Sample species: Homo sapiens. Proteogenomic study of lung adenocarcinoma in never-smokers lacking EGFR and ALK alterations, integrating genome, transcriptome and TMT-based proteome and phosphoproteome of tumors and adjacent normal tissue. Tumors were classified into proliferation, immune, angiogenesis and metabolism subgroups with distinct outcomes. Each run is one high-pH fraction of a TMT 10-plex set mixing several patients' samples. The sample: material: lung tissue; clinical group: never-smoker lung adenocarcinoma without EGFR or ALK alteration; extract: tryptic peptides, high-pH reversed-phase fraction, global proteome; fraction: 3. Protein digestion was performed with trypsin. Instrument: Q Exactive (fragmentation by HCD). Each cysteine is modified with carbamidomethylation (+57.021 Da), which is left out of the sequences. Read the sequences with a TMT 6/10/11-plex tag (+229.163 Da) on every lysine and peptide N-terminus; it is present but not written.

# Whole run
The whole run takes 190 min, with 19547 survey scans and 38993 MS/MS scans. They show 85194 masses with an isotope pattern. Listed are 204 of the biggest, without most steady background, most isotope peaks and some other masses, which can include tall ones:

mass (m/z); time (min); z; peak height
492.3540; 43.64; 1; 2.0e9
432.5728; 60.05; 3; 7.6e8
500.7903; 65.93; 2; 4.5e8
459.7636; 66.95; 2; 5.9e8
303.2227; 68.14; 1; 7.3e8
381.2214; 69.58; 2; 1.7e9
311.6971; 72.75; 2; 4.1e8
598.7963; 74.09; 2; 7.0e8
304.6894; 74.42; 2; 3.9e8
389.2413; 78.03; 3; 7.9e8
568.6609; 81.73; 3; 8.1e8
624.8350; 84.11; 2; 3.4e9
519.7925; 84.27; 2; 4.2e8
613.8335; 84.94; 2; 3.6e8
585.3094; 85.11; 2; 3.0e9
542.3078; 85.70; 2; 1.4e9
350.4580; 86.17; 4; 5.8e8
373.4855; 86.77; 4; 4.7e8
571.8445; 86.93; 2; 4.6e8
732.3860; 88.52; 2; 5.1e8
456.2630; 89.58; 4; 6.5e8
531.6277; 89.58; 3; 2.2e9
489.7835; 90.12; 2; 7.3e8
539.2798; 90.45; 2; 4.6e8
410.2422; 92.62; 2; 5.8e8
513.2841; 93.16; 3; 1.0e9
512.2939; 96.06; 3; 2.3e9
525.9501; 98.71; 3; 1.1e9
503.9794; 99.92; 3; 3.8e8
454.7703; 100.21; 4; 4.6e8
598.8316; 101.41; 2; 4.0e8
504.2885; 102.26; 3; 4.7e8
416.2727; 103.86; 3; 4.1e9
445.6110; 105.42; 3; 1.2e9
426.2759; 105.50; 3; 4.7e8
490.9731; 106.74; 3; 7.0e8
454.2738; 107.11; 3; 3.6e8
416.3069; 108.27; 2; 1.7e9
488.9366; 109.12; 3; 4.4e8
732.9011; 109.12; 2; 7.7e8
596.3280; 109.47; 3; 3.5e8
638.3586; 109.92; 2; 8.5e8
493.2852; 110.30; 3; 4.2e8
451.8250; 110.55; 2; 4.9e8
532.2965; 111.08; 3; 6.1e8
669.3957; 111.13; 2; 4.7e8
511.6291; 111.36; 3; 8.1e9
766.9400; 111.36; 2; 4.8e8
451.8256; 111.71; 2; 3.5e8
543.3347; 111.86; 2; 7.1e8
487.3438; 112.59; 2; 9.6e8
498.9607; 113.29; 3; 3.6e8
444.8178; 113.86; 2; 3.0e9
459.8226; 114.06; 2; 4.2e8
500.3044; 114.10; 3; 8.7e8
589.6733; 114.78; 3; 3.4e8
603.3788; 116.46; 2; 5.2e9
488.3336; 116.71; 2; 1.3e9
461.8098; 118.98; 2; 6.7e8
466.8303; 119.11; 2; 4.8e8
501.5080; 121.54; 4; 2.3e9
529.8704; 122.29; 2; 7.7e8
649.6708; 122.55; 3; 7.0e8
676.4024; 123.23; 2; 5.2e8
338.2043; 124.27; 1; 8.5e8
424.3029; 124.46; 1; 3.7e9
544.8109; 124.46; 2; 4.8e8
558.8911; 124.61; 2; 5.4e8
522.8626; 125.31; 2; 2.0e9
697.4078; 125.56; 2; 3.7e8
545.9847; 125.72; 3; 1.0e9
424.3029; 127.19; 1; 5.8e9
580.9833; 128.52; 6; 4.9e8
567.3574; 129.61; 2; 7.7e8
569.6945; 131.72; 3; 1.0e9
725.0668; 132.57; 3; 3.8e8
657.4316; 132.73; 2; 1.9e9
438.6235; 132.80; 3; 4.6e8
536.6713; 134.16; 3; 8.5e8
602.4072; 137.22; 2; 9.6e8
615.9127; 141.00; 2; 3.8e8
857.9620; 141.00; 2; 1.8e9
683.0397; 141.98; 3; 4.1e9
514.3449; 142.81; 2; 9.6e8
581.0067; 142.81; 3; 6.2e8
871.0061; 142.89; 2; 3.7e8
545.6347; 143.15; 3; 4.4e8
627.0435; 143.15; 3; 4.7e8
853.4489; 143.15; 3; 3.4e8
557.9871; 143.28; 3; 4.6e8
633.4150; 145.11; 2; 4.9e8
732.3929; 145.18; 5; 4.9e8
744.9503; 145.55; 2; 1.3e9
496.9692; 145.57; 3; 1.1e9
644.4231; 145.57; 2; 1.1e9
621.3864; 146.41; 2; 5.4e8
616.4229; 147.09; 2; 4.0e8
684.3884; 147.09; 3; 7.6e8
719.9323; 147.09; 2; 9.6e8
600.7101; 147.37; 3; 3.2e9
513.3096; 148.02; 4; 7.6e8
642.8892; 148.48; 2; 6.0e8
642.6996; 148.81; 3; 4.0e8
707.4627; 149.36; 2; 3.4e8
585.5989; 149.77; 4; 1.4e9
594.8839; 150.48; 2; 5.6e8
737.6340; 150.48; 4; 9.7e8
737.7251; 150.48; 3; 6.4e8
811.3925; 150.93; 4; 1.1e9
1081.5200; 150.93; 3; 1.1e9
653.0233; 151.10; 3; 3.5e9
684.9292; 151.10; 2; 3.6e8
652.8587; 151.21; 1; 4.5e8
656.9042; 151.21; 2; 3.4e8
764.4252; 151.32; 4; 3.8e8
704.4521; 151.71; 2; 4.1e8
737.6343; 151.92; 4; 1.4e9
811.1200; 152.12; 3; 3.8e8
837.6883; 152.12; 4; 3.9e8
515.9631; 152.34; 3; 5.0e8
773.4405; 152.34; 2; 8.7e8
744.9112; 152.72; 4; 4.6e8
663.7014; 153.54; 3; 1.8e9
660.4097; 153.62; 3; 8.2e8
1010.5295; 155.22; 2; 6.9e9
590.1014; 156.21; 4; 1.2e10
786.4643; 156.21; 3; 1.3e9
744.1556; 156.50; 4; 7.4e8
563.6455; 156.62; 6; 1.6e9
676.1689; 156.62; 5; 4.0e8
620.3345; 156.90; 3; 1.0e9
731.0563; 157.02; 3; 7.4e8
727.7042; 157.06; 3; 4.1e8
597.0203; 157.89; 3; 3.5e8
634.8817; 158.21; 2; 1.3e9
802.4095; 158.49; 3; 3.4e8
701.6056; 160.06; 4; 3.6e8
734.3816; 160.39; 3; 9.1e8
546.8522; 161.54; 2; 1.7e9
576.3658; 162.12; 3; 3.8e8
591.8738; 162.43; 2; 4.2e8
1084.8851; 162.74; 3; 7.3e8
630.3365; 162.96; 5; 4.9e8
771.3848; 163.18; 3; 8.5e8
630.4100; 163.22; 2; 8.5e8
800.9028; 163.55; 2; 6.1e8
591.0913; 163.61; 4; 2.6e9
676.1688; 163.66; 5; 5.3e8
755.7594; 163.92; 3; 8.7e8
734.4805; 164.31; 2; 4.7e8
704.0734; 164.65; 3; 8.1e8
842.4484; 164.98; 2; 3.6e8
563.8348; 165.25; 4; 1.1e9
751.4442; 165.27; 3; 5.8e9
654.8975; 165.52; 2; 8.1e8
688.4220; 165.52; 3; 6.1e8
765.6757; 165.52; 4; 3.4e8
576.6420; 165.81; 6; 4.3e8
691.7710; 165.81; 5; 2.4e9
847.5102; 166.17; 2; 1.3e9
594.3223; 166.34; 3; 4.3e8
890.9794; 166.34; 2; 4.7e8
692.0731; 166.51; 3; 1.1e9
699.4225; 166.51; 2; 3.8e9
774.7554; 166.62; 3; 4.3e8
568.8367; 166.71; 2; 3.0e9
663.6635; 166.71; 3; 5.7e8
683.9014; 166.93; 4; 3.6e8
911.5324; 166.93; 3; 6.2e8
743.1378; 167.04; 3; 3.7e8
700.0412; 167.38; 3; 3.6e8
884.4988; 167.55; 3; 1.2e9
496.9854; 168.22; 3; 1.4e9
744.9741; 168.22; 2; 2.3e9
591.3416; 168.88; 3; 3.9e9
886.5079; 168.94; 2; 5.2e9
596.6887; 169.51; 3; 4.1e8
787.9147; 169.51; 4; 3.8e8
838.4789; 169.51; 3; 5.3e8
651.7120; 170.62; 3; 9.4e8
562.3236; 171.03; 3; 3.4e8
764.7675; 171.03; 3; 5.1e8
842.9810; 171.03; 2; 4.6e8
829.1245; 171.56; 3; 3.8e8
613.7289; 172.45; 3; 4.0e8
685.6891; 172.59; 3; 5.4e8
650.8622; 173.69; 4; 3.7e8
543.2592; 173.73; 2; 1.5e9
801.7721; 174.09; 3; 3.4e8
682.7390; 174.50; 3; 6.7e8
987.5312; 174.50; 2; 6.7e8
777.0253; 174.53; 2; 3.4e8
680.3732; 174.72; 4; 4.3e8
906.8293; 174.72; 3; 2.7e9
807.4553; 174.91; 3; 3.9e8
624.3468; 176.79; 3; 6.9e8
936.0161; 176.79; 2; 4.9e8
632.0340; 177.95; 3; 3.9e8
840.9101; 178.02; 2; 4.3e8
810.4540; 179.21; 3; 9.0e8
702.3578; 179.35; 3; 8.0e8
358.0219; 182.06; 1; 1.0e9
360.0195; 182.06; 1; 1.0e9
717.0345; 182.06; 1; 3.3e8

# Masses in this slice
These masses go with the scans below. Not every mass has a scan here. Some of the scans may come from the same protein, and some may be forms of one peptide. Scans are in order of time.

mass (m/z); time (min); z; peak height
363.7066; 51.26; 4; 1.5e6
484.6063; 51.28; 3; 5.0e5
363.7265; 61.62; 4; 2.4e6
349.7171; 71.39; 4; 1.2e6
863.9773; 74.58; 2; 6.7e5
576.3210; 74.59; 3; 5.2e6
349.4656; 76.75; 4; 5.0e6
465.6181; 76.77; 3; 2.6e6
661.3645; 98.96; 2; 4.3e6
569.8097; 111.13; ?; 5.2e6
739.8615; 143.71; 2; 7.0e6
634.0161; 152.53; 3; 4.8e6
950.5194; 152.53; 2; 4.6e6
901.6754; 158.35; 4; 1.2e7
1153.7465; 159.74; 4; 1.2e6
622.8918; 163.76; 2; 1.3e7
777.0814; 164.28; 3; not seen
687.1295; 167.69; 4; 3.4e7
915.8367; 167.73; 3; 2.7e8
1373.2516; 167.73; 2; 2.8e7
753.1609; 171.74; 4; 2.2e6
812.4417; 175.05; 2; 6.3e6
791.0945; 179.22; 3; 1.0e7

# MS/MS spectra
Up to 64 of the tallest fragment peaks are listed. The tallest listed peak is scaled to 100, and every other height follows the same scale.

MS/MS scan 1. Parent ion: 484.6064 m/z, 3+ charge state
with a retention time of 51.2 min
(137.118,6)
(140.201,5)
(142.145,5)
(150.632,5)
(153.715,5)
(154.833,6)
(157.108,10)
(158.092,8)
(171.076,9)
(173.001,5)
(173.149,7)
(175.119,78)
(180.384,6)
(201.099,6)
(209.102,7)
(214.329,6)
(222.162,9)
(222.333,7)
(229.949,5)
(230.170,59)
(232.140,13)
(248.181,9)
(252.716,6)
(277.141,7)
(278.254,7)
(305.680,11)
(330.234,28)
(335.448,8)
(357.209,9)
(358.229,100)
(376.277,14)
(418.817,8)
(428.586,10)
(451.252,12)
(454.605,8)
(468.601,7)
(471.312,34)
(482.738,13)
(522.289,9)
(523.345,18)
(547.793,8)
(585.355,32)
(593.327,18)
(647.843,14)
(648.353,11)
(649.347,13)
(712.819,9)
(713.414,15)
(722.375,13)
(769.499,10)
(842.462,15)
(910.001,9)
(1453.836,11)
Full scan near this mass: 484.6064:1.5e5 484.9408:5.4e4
Best candidate: QINQEAAHRR [confident, 98%]
What each peak is:
| m/z | ion |
|---|---|
| 358.229 | b1 |
| 175.119 | y1 |
| 230.170 | whole tag |
| 471.312 | b2 |
| 585.355 | b3 |
| 330.234 | a1 |
| 593.327 | y5-NH3 |
| 713.414 | b4 |
| 842.462 | b5 |
| 722.375 | y6-NH3 |
| 482.738 | y8-NH3++ |
| 451.252 | y3-NH3 |
| 305.680 | y5++ |
| 157.108 | y1-H2O |
| 522.289 | y4-NH3 |
| 547.793 | y9++ |
| 158.092 | y1-NH3 |
| 209.102 | int AH |

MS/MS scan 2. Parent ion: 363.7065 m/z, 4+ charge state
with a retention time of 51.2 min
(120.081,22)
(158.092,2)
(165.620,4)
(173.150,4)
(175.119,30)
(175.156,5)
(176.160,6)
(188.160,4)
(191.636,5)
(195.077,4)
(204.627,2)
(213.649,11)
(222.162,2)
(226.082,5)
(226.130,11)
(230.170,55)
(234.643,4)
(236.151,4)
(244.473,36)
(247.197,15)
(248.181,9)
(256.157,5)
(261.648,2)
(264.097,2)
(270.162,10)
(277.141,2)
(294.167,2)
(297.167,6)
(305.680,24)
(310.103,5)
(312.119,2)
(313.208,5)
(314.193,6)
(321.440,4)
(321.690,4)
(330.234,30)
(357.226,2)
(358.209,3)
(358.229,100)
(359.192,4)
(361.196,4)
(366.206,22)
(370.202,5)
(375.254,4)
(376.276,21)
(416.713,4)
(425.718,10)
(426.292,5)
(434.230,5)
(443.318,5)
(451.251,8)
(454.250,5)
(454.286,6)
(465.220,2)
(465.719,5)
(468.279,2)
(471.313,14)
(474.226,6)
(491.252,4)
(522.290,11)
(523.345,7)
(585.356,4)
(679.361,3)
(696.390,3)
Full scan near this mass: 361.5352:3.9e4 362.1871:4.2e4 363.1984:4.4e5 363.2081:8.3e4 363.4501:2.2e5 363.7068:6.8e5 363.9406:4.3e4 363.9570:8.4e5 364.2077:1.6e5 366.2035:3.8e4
Same neutral mass as scan 1, at another charge and at about the same time. Shared peaks include scan 1's b1, b2, b3, y1 and y5++.
Best candidate: QINQEAAHRR [confident, 99%]
What each peak is:
| m/z | ion |
|---|---|
| 358.229 | b1 |
| 230.170 | whole tag |
| 175.119 | y1 |
| 330.234 | a1 |
| 305.680 | y5++ |
| 471.313 | b2 |
| 226.130 | y3-NH3++ |
| 522.290 | y4-NH3 |
| 270.162 | y4++ |
| 425.718 | y7-NH3++ |
| 451.251 | y3-NH3 |
| 454.286 | b2-NH3 |
| 314.193 | y2-NH3 |
| 297.167 | y5-NH3++ |
| 370.202 | y6++ |
| 313.208 | y2-H2O |
| 443.318 | a2 |
| 434.230 | y7++ |
| 585.356 | b3 |
| 361.196 | y6-H2O++ |
| 491.252 | y8++ |
| 234.643 | y3++ |
| 696.390 | b4-NH3 |
| 261.648 | y4-NH3++ |
| 158.092 | y1-NH3 |
| 468.279 | y3 |
| 294.167 | int HR |

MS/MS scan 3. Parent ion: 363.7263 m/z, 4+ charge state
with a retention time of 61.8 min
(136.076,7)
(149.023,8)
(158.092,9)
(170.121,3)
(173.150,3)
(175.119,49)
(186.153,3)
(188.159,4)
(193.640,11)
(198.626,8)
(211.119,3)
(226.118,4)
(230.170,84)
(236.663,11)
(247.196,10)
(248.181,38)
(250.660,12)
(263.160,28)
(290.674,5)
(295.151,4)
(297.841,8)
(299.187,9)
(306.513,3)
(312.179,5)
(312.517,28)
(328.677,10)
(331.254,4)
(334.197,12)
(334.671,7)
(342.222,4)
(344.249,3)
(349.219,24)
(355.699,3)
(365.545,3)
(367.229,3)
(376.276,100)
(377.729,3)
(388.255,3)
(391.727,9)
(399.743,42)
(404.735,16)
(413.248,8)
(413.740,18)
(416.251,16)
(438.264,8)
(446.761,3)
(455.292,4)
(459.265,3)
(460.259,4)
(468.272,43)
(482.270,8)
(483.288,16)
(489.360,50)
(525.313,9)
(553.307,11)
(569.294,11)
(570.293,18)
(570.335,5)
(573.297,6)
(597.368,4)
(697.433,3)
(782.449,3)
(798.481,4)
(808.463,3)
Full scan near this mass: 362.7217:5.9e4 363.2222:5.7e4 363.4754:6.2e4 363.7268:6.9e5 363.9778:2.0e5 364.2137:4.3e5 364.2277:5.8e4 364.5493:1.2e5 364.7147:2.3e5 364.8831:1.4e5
Best candidate: RNPQTHLK [confident, 99%]
What each peak is:
| m/z | ion |
|---|---|
| 376.276 | y1 |
| 230.170 | whole tag |
| 489.360 | y2 |
| 413.740 | b5++ |
| 483.288 | b2-NH3 |
| 404.735 | b5-H2O++ |
| 250.660 | b2++ |
| 193.640 | b1++ |
| 299.187 | b3++ |
| 482.270 | b6++ |
| 290.674 | b3-NH3++ |
| 597.368 | b3 |
| 808.463 | b5-H2O |

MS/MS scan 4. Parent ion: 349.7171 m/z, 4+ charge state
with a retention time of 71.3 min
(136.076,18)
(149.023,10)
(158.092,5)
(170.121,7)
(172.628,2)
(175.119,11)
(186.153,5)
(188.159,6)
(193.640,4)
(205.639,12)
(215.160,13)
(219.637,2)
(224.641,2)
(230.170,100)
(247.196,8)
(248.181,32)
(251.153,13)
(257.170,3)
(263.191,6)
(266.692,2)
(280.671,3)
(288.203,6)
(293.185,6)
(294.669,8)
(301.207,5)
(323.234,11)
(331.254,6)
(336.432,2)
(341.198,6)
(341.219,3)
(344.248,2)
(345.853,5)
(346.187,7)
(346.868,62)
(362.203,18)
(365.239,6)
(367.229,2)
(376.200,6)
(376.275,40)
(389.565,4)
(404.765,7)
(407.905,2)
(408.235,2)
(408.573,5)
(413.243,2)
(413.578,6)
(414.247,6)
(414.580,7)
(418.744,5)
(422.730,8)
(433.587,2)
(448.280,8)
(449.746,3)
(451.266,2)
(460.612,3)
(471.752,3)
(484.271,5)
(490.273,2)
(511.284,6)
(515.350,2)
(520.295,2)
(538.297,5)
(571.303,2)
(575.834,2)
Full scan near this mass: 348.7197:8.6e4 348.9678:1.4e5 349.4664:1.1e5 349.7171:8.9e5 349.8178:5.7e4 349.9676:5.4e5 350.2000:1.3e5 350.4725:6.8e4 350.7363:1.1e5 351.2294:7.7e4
Best candidate: RDSYIRK [confident, 99%]
What each peak is:
| m/z | ion |
|---|---|
| 230.170 | whole tag |
| 376.275 | y1 |
| 136.076 | Y immonium |
| 251.153 | b2++ |
| 323.234 | y3++ |
| 448.280 | y5++ |
| 294.669 | b3++ |
| 404.765 | y4++ |
| 376.200 | b4++ |
| 484.271 | b2-NH3 |
| 193.640 | b1++ |
| 571.303 | b3-NH3 |
| 515.350 | y2-NH3 |
| 266.692 | y2++ |

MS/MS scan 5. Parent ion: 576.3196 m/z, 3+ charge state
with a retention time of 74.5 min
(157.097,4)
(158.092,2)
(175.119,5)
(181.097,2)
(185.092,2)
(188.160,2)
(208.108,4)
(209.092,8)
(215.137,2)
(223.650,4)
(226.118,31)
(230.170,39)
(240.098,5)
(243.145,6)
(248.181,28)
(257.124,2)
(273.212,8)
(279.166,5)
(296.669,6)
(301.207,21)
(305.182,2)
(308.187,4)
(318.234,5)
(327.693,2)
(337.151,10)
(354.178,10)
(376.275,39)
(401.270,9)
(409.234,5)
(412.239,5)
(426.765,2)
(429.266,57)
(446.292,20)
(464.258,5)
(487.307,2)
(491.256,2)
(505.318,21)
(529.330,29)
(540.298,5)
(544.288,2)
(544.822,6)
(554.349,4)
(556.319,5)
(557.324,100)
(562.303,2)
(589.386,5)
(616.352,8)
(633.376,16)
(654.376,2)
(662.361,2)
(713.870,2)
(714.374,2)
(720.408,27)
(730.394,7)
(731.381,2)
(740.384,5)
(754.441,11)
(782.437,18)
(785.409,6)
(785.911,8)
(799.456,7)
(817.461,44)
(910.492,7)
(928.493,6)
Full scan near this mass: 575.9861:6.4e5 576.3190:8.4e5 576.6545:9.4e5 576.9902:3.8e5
Best candidate: AQQPQQPSQEK [confident, 99%]
What each peak is:
| m/z | ion |
|---|---|
| 557.324 | b3 |
| 429.266 | b2 |
| 817.461 | y5 |
| 230.170 | whole tag |
| 376.275 | y1 |
| 226.118 | int QP |
| 529.330 | a3 |
| 720.408 | y4 |
| 301.207 | b1 |
| 505.318 | y2 |
| 782.437 | b5 |
| 633.376 | y3 |
| 754.441 | a5 |
| 354.178 | int QQP |
| 401.270 | a2 |
| 616.352 | y3-NH3 |
| 273.212 | a1 |
| 799.456 | y5-H2O |
| 910.492 | b6 |
| 928.493 | y6-NH3 |
| 540.298 | b3-NH3 |
| 409.234 | y5++ |
| 412.239 | b2-NH3 |
| 464.258 | y6-H2O++ |
| 308.187 | y3-H2O++ |
| 157.097 | int PS-CO |
| 257.124 | int QQ |
| 185.092 | int PS |
| 487.307 | y2-H2O |
| 654.376 | b4 |

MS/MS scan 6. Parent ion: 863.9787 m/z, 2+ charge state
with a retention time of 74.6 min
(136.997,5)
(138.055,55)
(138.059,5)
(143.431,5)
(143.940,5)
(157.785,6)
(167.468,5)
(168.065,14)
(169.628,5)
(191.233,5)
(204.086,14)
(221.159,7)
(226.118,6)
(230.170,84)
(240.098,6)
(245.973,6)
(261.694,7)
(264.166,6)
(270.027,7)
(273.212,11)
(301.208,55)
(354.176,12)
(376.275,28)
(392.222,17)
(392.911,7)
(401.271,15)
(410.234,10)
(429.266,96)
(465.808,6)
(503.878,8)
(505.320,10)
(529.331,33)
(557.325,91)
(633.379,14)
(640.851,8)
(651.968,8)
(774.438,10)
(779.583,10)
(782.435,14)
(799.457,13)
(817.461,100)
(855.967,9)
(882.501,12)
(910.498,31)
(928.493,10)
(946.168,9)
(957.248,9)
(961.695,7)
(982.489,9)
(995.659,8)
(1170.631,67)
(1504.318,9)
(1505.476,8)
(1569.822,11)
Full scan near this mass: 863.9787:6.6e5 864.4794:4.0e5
Same neutral mass as scan 5, at another charge and at about the same time. Recurring here: scan 5's b2, b3, b5, b6, y1, y2, y3 and y5.
Best candidate: AQQPQQPSQEK [confident, 99%]
What each peak is:
| m/z | ion |
|---|---|
| 817.461 | y5 |
| 429.266 | b2 |
| 557.325 | b3 |
| 230.170 | whole tag |
| 1170.631 | y8 |
| 301.208 | b1 |
| 529.331 | a3 |
| 910.498 | b6 |
| 376.275 | y1 |
| 401.271 | a2 |
| 633.379 | y3 |
| 782.435 | b5 |
| 799.457 | y5-H2O |
| 882.501 | a6 |
| 354.176 | int QQP |
| 273.212 | a1 |
| 505.320 | y2 |
| 928.493 | y6-NH3 |
| 640.851 | y9-H2O++ |
| 226.118 | int QP |

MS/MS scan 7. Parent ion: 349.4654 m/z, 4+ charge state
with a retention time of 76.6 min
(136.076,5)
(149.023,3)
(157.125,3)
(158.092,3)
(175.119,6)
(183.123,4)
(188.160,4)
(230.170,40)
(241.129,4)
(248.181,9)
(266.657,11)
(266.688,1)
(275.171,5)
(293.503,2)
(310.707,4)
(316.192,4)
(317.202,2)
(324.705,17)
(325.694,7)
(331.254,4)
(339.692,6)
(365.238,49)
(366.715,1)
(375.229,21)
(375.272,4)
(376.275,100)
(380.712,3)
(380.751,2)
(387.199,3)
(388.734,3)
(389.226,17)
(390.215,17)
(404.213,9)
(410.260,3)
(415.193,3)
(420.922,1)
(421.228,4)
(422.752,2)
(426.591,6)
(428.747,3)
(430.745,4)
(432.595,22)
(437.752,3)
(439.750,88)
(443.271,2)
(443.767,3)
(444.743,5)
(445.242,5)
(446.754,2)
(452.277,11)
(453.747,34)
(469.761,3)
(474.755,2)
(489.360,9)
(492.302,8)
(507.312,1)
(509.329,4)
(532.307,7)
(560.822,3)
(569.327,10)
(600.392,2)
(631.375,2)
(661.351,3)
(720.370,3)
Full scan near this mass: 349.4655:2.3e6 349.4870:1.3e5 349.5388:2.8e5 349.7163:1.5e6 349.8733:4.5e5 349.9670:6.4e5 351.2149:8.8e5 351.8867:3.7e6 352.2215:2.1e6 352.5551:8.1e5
Best candidate: VYREELK [fairly confident, 95%]
What each peak is:
| m/z | ion |
|---|---|
| 376.275 | y1 |
| 230.170 | whole tag |
| 453.747 | b5++ |
| 389.226 | b4++ |
| 324.705 | b3++ |
| 452.277 | y5++ |
| 489.360 | y2 |
| 492.302 | b2 |
| 445.242 | b5-H2O++ 13C |
| 444.743 | b5-H2O++ |
| 136.076 | Y immonium |
| 316.192 | b3-NH3++ |
| 415.193 | int REE |
| 443.767 | y5-NH3++ |
| 380.712 | b4-NH3++ |
| 631.375 | b3-NH3 |
| 600.392 | y3-H2O |
| 443.271 | y5-H2O++ |

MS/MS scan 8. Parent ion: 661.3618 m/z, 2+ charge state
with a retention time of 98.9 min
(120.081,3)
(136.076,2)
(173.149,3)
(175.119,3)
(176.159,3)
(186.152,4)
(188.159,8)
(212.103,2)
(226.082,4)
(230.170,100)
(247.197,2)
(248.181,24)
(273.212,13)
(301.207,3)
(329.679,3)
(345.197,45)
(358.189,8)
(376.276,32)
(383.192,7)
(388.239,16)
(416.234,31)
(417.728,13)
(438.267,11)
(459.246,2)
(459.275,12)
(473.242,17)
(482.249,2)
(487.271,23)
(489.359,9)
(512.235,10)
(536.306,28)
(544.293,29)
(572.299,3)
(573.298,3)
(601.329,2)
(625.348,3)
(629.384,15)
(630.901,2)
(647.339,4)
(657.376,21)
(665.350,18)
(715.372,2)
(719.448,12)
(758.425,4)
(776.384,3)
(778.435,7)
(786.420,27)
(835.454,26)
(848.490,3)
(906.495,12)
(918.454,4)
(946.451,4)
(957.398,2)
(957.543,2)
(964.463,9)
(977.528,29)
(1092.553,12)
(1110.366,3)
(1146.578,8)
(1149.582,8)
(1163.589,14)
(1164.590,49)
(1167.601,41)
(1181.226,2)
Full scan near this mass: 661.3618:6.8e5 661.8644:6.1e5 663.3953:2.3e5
Best candidate: DAAGLECK [confident, 99%]
What each peak is:
| m/z | ion |
|---|---|
| 230.170 | whole tag |
| 345.197 | b1 |
| 376.276 | y1 |
| 416.234 | b2 |
| 544.293 | b4 |
| 977.528 | y7 |
| 536.306 | y2 |
| 786.420 | b6 |
| 835.454 | y5 |
| 487.271 | b3 |
| 657.376 | b5 |
| 665.350 | y3 |
| 388.239 | a2 |
| 629.384 | a5 |
| 906.495 | y6 |
| 459.275 | a3 |
| 778.435 | y4 |
| 647.339 | y3-H2O |
| 918.454 | a7 |
| 758.425 | a6 |
| 946.451 | b7 |

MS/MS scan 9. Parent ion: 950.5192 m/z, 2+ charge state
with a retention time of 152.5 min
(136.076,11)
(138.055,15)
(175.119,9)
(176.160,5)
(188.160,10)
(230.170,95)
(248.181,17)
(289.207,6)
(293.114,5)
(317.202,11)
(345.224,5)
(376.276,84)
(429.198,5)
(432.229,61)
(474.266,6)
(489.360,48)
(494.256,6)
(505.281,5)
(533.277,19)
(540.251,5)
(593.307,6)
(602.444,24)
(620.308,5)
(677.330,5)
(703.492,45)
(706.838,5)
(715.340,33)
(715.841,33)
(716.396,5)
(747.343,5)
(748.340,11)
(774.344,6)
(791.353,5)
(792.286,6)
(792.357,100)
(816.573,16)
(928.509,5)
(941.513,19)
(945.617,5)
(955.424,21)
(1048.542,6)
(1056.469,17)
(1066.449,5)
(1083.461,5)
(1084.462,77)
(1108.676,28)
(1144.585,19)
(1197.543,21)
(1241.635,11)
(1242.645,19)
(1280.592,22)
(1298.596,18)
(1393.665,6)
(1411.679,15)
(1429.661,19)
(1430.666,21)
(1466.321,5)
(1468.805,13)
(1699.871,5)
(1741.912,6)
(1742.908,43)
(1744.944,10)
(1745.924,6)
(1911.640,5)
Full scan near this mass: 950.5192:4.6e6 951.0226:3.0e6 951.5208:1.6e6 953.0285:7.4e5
Best candidate: SDTSGDYEITLLK [confident, 99%]
What each peak is:
| m/z | ion |
|---|---|
| 792.357 | b6 |
| 230.170 | whole tag |
| 376.276 | y1 |
| 1084.462 | b8 |
| 432.229 | b2 |
| 489.360 | y2 |
| 703.492 | y4 |
| 1108.676 | y7 |
| 602.444 | y3 |
| 1280.592 | b10-H2O |
| 955.424 | b7 |
| 1197.543 | b9 |
| 941.513 | precursor-H2O++ |
| 533.277 | b3 |
| 1298.596 | b10 |
| 1056.469 | a8 |
| 816.573 | y5 |
| 1411.679 | b11 |
| 1468.805 | y11 |
| 136.076 | Y immonium |
| 317.202 | b1 |
| 774.344 | b6-H2O |
| 1393.665 | b11-H2O |
| 289.207 | a1 |
| 1066.449 | b8-H2O |
| 293.114 | int YE |
| 620.308 | b4 |
| 505.281 | a3 |
| 945.617 | y6 |
| 677.330 | b5 |

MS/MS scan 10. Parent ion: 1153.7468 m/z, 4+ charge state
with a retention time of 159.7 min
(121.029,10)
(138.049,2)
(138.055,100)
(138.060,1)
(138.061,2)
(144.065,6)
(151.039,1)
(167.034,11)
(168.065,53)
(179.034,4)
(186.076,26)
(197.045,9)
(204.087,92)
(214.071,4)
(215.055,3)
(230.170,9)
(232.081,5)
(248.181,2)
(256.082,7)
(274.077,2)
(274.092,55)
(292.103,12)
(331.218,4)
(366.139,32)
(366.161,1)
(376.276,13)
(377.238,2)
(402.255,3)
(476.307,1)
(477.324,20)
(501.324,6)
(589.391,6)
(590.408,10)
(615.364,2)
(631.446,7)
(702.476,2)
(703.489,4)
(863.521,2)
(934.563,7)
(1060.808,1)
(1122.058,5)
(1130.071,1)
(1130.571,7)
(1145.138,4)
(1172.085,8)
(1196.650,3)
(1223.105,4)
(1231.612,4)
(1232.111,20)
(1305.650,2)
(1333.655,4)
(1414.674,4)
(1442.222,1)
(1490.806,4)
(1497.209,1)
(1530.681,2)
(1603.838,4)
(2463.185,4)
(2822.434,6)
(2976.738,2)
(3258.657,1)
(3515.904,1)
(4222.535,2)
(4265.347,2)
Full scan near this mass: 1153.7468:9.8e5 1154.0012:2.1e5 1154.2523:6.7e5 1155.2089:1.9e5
Best candidate: TAVNCSSDFDACLITK plus an N-glycan near 2352 Da; its composition is open [fairly confident, 90%]
What each peak is:
| m/z | ion |
|---|---|
| 138.055 | HexNAc fragment |
| 204.087 | HexNAc |
| 274.092 | NeuAc-H2O |
| 168.065 | HexNAc-2H2O |
| 366.139 | HexHexNAc |
| 186.076 | HexNAc-H2O |
| 1232.111 | Y1++ |
| 477.324 | y2 |
| 376.276 | y1 |
| 292.103 | NeuAc |
| 590.408 | y3 |
| 230.170 | whole tag |
| 1130.571 | Y0++ |
| 934.563 | y6 |
| 501.324 | b3 |
| 144.065 | HexNAc fragment |
| 1333.655 | Y2++ |
| 331.218 | b1 |
| 703.489 | y4 |
| 1414.674 | Y3++ |
| 1196.650 | y8 |
| 402.255 | b2 |
| 615.364 | b4 |
| 863.521 | y5 |

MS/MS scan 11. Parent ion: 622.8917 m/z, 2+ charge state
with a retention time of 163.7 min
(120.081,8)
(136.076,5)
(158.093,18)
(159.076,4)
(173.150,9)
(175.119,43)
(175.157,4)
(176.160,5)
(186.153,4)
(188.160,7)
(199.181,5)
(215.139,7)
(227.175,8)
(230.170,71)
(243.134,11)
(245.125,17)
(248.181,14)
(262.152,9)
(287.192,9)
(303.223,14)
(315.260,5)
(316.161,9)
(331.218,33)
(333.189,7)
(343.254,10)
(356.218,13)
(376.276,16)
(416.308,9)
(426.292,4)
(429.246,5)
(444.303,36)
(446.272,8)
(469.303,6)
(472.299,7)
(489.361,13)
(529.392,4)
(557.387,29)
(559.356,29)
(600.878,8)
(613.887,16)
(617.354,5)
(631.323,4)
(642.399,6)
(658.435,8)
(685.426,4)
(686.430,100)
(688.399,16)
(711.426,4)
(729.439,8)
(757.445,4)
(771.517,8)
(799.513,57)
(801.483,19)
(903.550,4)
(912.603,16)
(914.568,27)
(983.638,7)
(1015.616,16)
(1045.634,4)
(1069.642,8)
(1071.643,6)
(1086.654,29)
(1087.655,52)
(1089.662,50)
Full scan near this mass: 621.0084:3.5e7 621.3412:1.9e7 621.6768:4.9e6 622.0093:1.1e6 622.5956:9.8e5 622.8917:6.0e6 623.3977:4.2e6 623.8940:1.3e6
Best candidate: TLIEILASR [confident, 99%]
What each peak is:
| m/z | ion |
|---|---|
| 686.430 | b4 |
| 230.170 | whole tag |
| 799.513 | b5 |
| 175.119 | y1 |
| 444.303 | b2 |
| 331.218 | b1 |
| 557.387 | b3 |
| 559.356 | y5 |
| 914.568 | y8 |
| 801.483 | y7 |
| 158.093 | y1-NH3 |
| 245.125 | y2-NH3 |
| 613.887 | precursor-H2O++ |
| 912.603 | b6 |
| 688.399 | y6 |
| 303.223 | a1 |
| 356.218 | int LIE |
| 243.134 | int IE |
| 262.152 | y2 |
| 416.308 | a2 |
| 316.161 | y3-NH3 |
| 446.272 | y4 |
| 658.435 | a4 |
| 771.517 | a5 |
| 227.175 | int LI |
| 333.189 | y3 |
| 983.638 | b7 |
| 215.139 | int IE-CO |
| 469.303 | int LIEI |
| 199.181 | int LI-CO |
| 429.246 | y4-NH3 |
| 529.392 | a3 |
| 159.076 | int AS |
| 426.292 | b2-H2O |

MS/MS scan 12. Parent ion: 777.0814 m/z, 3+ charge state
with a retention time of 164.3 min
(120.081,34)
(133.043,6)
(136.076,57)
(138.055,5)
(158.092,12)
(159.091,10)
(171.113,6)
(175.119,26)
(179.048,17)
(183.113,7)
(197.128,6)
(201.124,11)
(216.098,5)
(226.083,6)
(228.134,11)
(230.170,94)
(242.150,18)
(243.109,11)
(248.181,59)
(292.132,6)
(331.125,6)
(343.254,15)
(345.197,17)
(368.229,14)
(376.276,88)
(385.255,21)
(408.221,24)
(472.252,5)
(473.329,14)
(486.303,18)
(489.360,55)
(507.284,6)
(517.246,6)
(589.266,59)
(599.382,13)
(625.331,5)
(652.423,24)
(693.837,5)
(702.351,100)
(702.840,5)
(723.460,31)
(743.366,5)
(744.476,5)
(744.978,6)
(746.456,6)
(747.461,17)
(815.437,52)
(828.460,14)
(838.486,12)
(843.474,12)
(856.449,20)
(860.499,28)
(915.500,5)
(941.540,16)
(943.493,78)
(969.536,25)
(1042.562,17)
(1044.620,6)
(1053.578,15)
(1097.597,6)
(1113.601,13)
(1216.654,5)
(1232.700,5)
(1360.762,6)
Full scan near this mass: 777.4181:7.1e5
Best candidate: DEDILQVAYSQDAYLK [confident, 99%]
What each peak is:
| m/z | ion |
|---|---|
| 702.351 | b4 |
| 230.170 | whole tag |
| 376.276 | y1 |
| 943.493 | b6 |
| 589.266 | b3 |
| 136.076 | Y immonium |
| 489.360 | y2 |
| 815.437 | b5 |
| 723.460 | y4 |
| 652.423 | y3 |
| 242.150 | int LQ |
| 1042.562 | b7 |
| 345.197 | b1 |
| 1053.578 | y7 |
| 1113.601 | b8 |
| 838.486 | y5 |
| 228.134 | int QV |
| 331.125 | int SQD |
| 171.113 | int VA |
| 915.500 | a6 |
| 216.098 | int SQ |

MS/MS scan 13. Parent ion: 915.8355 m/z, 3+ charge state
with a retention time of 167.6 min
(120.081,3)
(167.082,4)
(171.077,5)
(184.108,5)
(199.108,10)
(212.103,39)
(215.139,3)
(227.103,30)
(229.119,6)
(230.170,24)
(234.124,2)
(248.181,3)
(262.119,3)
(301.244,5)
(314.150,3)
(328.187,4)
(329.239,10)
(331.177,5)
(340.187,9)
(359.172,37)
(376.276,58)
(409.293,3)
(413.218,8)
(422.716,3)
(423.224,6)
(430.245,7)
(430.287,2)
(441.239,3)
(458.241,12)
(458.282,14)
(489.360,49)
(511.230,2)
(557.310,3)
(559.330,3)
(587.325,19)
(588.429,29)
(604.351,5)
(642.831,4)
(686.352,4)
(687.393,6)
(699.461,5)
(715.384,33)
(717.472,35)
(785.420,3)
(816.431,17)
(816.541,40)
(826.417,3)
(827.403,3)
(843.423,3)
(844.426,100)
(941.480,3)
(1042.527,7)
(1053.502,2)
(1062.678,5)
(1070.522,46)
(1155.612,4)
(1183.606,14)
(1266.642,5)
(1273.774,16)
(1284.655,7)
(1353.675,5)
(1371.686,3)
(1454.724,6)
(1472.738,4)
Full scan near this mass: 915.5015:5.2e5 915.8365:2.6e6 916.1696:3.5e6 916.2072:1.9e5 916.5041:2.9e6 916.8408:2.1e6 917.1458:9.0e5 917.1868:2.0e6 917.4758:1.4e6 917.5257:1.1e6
Best candidate: VEEQEPELTSTPNFVVEVIK [confident, 99%]
What each peak is:
| m/z | ion |
|---|---|
| 844.426 | b5 |
| 376.276 | y1 |
| 489.360 | y2 |
| 1070.522 | b7 |
| 816.541 | y5 |
| 212.103 | int PN |
| 359.172 | int PNF |
| 717.472 | y4 |
| 715.384 | b4 |
| 227.103 | int EP |
| 588.429 | y3 |
| 230.170 | whole tag |
| 587.325 | b3 |
| 816.431 | a5 |
| 1273.774 | y9 |
| 1183.606 | b8 |
| 458.282 | b2 |
| 458.241 | int PNFV |
| 329.239 | b1 |
| 199.108 | int TP |
| 340.187 | int PEL |
| 1284.655 | b9 |
| 1042.527 | a7 |
| 1454.724 | b11-H2O |
| 687.393 | a4 |
| 229.119 | int VE |
| 1266.642 | b9-H2O |
| 301.244 | a1 |
| 184.108 | int PN-CO |
| 1062.678 | y7 |
| 1353.675 | b10-H2O |
| 699.461 | y4-H2O |
| 1472.738 | b11 |
| 686.352 | int PNFVVE |
| 328.187 | int VVE |
| 1155.612 | a8 |
| 941.480 | b6 |
| 826.417 | b5-H2O |
| 559.330 | a3 |
| 557.310 | int PNFVV |
| 215.139 | int LT |
| 1371.686 | b10 |
| 120.081 | F immonium |
| 262.119 | int NF |
| 827.403 | b5-NH3 |
| 430.287 | a2 |
| 234.124 | int NF-CO |
| 1053.502 | b7-NH3 |

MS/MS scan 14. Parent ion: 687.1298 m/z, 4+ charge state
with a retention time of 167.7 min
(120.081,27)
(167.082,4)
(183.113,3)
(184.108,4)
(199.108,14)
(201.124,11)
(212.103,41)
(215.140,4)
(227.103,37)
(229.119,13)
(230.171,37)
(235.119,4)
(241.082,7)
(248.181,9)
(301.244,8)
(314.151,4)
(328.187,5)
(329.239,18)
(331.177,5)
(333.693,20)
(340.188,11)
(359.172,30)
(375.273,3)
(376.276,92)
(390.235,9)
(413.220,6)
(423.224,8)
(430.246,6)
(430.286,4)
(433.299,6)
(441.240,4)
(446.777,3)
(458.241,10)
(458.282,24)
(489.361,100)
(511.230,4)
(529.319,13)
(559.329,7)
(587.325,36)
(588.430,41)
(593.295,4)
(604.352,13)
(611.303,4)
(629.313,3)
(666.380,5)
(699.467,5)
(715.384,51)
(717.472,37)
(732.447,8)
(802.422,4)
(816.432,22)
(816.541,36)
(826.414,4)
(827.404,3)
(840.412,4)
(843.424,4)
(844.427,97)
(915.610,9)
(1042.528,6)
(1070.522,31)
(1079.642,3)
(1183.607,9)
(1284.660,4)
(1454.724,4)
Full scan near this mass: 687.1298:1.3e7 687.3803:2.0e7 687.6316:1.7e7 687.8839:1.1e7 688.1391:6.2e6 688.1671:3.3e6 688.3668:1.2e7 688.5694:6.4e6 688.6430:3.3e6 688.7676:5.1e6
Same neutral mass as scan 13, in a different charge state and at about the same time. The peaks in common include that scan's b7, b8, b9, y1, y2, y3, y4 and y5.
Best candidate: VEEQEPELTSTPNFVVEVIK [confident, 99%]
What each peak is:
| m/z | ion |
|---|---|
| 489.361 | y2 |
| 844.427 | b5 |
| 376.276 | y1 |
| 715.384 | b4 |
| 588.430 | y3 |
| 212.103 | int PN |
| 227.103 | int EP |
| 717.472 | y4 |
| 230.171 | whole tag |
| 587.325 | b3 |
| 816.541 | y5 |
| 1070.522 | b7 |
| 359.172 | int PNF |
| 120.081 | F immonium |
| 458.282 | b2 |
| 816.432 | a5 |
| 329.239 | b1 |
| 199.108 | int TP |
| 229.119 | int VE |
| 201.124 | int VE-CO |
| 340.188 | int PEL |
| 458.241 | int PNFV |
| 915.610 | y6 |
| 1183.607 | b8 |
| 301.244 | a1 |
| 559.329 | a3 |
| 1042.528 | a7 |
| 699.467 | y4-H2O |
| 328.187 | int VVE |
| 215.140 | int LT |
| 1284.660 | b9 |
| 1454.724 | b11-H2O |
| 184.108 | int PN-CO |
| 826.414 | b5-H2O |
| 430.286 | a2 |
| 827.404 | b5-NH3 |
| 629.313 | int PELTST |

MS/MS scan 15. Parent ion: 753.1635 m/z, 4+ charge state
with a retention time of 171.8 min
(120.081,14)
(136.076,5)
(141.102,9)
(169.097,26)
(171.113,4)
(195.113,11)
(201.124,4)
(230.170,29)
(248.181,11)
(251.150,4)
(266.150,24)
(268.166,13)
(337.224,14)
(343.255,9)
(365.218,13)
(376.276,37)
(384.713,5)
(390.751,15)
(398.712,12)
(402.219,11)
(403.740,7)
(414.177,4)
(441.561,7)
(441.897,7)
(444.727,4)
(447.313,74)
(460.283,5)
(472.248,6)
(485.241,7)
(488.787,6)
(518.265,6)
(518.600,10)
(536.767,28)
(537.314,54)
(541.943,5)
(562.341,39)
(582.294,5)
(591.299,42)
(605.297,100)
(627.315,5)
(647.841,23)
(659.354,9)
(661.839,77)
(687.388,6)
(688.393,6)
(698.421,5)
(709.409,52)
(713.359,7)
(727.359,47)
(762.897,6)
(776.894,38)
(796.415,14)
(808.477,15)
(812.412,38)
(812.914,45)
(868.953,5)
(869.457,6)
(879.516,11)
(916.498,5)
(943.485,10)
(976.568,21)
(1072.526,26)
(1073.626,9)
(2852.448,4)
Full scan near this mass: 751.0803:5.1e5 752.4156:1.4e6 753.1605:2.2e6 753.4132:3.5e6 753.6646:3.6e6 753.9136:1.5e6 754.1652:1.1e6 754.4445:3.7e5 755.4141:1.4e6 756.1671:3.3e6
Best candidate: GDLSGHFEHLMVALVTPPAVFDAK [confident, 99%]
What each peak is:
| m/z | ion |
|---|---|
| 605.297 | b9++ |
| 661.839 | b10++ |
| 447.313 | y2 |
| 537.314 | y8++ |
| 709.409 | y4 |
| 727.359 | b11++ |
| 812.914 | b13++ 13C |
| 562.341 | y3 |
| 812.412 | b13++ |
| 776.894 | b12++ |
| 376.276 | y1 |
| 230.170 | whole tag |
| 536.767 | b8++ |
| 1072.526 | b8 |
| 169.097 | int PA |
| 266.150 | int PPA |
| 976.568 | y7 |
| 808.477 | y5 |
| 120.081 | F immonium |
| 796.415 | b6 |
| 365.218 | int PPAV |
| 268.166 | int PAV |
| 398.712 | b6++ |
| 195.113 | int PP |
| 402.219 | b2 |
| 879.516 | y6 |
| 943.485 | b7 |
| 518.600 | b12+++ 13C |
| 659.354 | b5 |
| 1073.626 | y8 |
| 141.102 | int PA-CO |
| 485.241 | b11+++ |
| 441.897 | b10+++ 13C |
| 441.561 | b10+++ |
| 488.787 | y7++ |
| 869.457 | b14++ 13C |
| 518.265 | b12+++ |
| 472.248 | b7++ |
| 541.943 | b13+++ |
| 627.315 | int PPAVFD |
| 868.953 | b14++ |
| 251.150 | int HL |
| 171.113 | int VA |
| 201.124 | int LS |
| 414.177 | int HFE |

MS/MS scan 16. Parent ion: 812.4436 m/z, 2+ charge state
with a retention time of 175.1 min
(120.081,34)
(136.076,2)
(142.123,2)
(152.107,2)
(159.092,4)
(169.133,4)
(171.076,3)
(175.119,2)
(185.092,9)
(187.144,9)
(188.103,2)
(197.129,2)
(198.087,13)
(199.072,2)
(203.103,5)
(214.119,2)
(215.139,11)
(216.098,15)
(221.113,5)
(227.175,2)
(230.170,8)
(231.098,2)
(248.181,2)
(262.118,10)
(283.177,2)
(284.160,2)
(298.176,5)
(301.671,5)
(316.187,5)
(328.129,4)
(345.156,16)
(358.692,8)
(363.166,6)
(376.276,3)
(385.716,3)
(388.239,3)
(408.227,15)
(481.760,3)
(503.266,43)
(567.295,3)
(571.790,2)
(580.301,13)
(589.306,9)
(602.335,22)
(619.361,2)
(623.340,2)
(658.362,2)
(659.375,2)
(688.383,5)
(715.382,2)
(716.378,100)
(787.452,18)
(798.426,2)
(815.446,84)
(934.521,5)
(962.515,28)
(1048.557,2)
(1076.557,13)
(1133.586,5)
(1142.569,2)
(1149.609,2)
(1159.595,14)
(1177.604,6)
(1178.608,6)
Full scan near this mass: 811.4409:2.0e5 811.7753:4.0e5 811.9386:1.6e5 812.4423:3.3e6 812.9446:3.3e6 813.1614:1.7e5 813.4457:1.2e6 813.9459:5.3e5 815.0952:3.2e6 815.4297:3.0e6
Best candidate: GTDVNVFNTILTT [confident, 99%]
What each peak is:
| m/z | ion |
|---|---|
| 716.378 | b5 |
| 815.446 | b6 |
| 503.266 | b3 |
| 120.081 | F immonium |
| 962.515 | b7 |
| 602.335 | b4 |
| 787.452 | a6 |
| 345.156 | int FNT-H2O |
| 216.098 | int NT |
| 1159.595 | b9-H2O |
| 1076.557 | b8 |
| 198.087 | int NT-H2O |
| 215.139 | int TI |
| 262.118 | int FN |
| 187.144 | int TI-CO |
| 230.170 | whole tag |
| 363.166 | int FNT |
| 1178.608 | b9 13C |
| 1177.604 | b9 |
| 221.113 | y2 |
| 203.103 | y2-H2O |
| 688.383 | a5 |
| 934.521 | a7 |
| 316.187 | y3-H2O |
| 388.239 | b2 |
| 1149.609 | a9 |
| 227.175 | int IL |
| 798.426 | b6-NH3 |
| 1048.557 | a8 |
| 214.119 | int VN |
| 197.129 | int TI-H2O |
| 188.103 | int NT-CO |

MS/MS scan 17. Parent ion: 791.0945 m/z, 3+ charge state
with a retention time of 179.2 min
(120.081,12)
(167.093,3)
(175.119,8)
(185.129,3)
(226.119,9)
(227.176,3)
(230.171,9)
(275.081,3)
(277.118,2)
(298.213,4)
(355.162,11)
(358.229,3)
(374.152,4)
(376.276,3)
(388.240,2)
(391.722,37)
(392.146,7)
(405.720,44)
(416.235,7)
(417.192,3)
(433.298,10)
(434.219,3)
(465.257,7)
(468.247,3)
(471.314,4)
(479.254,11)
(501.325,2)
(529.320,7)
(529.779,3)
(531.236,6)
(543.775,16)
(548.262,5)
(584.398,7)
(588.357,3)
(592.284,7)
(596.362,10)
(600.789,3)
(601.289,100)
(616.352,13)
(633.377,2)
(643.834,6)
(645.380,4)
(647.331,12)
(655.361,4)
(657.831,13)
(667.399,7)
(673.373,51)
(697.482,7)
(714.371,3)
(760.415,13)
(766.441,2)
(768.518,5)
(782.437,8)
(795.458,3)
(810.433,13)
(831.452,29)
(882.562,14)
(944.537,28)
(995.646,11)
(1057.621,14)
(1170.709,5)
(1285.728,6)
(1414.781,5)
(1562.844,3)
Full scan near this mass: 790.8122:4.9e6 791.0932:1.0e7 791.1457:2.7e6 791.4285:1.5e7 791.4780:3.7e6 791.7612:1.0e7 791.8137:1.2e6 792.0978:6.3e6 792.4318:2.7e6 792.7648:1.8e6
Best candidate: GELSGHFEDLLLAIVNCVR [confident, 99%]
What each peak is:
| m/z | ion |
|---|---|
| 601.289 | b9++ |
| 673.373 | b5 |
| 405.720 | b6++ |
| 831.452 | y7 |
| 944.537 | y8 |
| 543.775 | b8++ |
| 1057.621 | y9 |
| 616.352 | b4 |
| 657.831 | b10++ |
| 810.433 | b6 |
| 760.415 | y6 |
| 647.331 | y5 |
| 120.081 | F immonium |
| 479.254 | b7++ |
| 230.171 | whole tag |
| 175.119 | y1 |
| 782.437 | a6 |
| 416.235 | b2 |
| 392.146 | int FED |
| 592.284 | b9-H2O++ |
| 529.320 | b3 |
| 531.236 | y4-NH3 |
| 1285.728 | y11 |
| 548.262 | y4 |
| 1170.709 | y10 |
| 1414.781 | y12 |
| 298.213 | int LLA |
| 374.152 | int VNC |
| 655.361 | b5-H2O |
| 645.380 | a5 |
| 227.176 | int LL |
| 714.371 | b11++ |
| 417.192 | y3-NH3 |
| 588.357 | a4 |
| 434.219 | y3 |
| 185.129 | int LA |
| 275.081 | int NC |
| 277.118 | int FE |
| 388.240 | a2 |
| 501.325 | a3 |

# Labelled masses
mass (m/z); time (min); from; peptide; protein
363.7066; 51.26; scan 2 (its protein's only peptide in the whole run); QINQEAAHRR; NEDD4L (rests on one peptide)
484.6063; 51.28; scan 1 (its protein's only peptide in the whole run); QINQEAAHRR; NEDD4L (rests on one peptide)
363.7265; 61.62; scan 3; RNPQTHLK; CAT
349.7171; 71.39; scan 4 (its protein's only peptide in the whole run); RDSYIRK; EXD2 (rests on one peptide)
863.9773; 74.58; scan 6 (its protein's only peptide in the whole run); AQQPQQPSQEK; COG1 (rests on one peptide)
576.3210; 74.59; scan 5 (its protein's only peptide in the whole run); AQQPQQPSQEK; COG1 (rests on one peptide)
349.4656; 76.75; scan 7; VYREELK; ANXA1
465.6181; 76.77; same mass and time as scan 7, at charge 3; VYREELK; ANXA1
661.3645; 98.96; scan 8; DAAGLECK; SRRT
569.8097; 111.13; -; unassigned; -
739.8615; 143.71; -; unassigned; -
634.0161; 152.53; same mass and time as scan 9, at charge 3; SDTSGDYEITLLK; ANXA3
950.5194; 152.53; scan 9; SDTSGDYEITLLK; ANXA3
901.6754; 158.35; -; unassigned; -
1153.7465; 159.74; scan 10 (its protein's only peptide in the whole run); TAVNCSSDFDACLITK, glycosylated (about 2352 Da of glycan, composition uncertain); CD59 (rests on one peptide)
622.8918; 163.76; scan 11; TLIEILASR; ANXA1
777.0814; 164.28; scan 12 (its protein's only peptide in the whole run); DEDILQVAYSQDAYLK; ARHGAP21 (rests on one peptide)
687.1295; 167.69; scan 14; VEEQEPELTSTPNFVVEVIK; C1QBP
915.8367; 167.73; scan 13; VEEQEPELTSTPNFVVEVIK; C1QBP
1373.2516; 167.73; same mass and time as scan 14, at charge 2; VEEQEPELTSTPNFVVEVIK; C1QBP
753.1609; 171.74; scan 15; GDLSGHFEHLMVALVTPPAVFDAK; ANXA3
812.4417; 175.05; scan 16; GTDVNVFNTILTT; ANXA1
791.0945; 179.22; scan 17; GELSGHFEDLLLAIVNCVR; ANXA3

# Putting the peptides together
- Scans 7, 11 and 16: 3 peptides of Annexin A1 (ANXA1, P04083). These scans cover residues 136-144, 155-161 and 215-227 of its 346 residues.
- Scans 9, 15 and 17: 3 peptides of Annexin A3 (ANXA3, P12429). These scans cover residues 74-97, 230-248 and 305-317 of its 323 residues.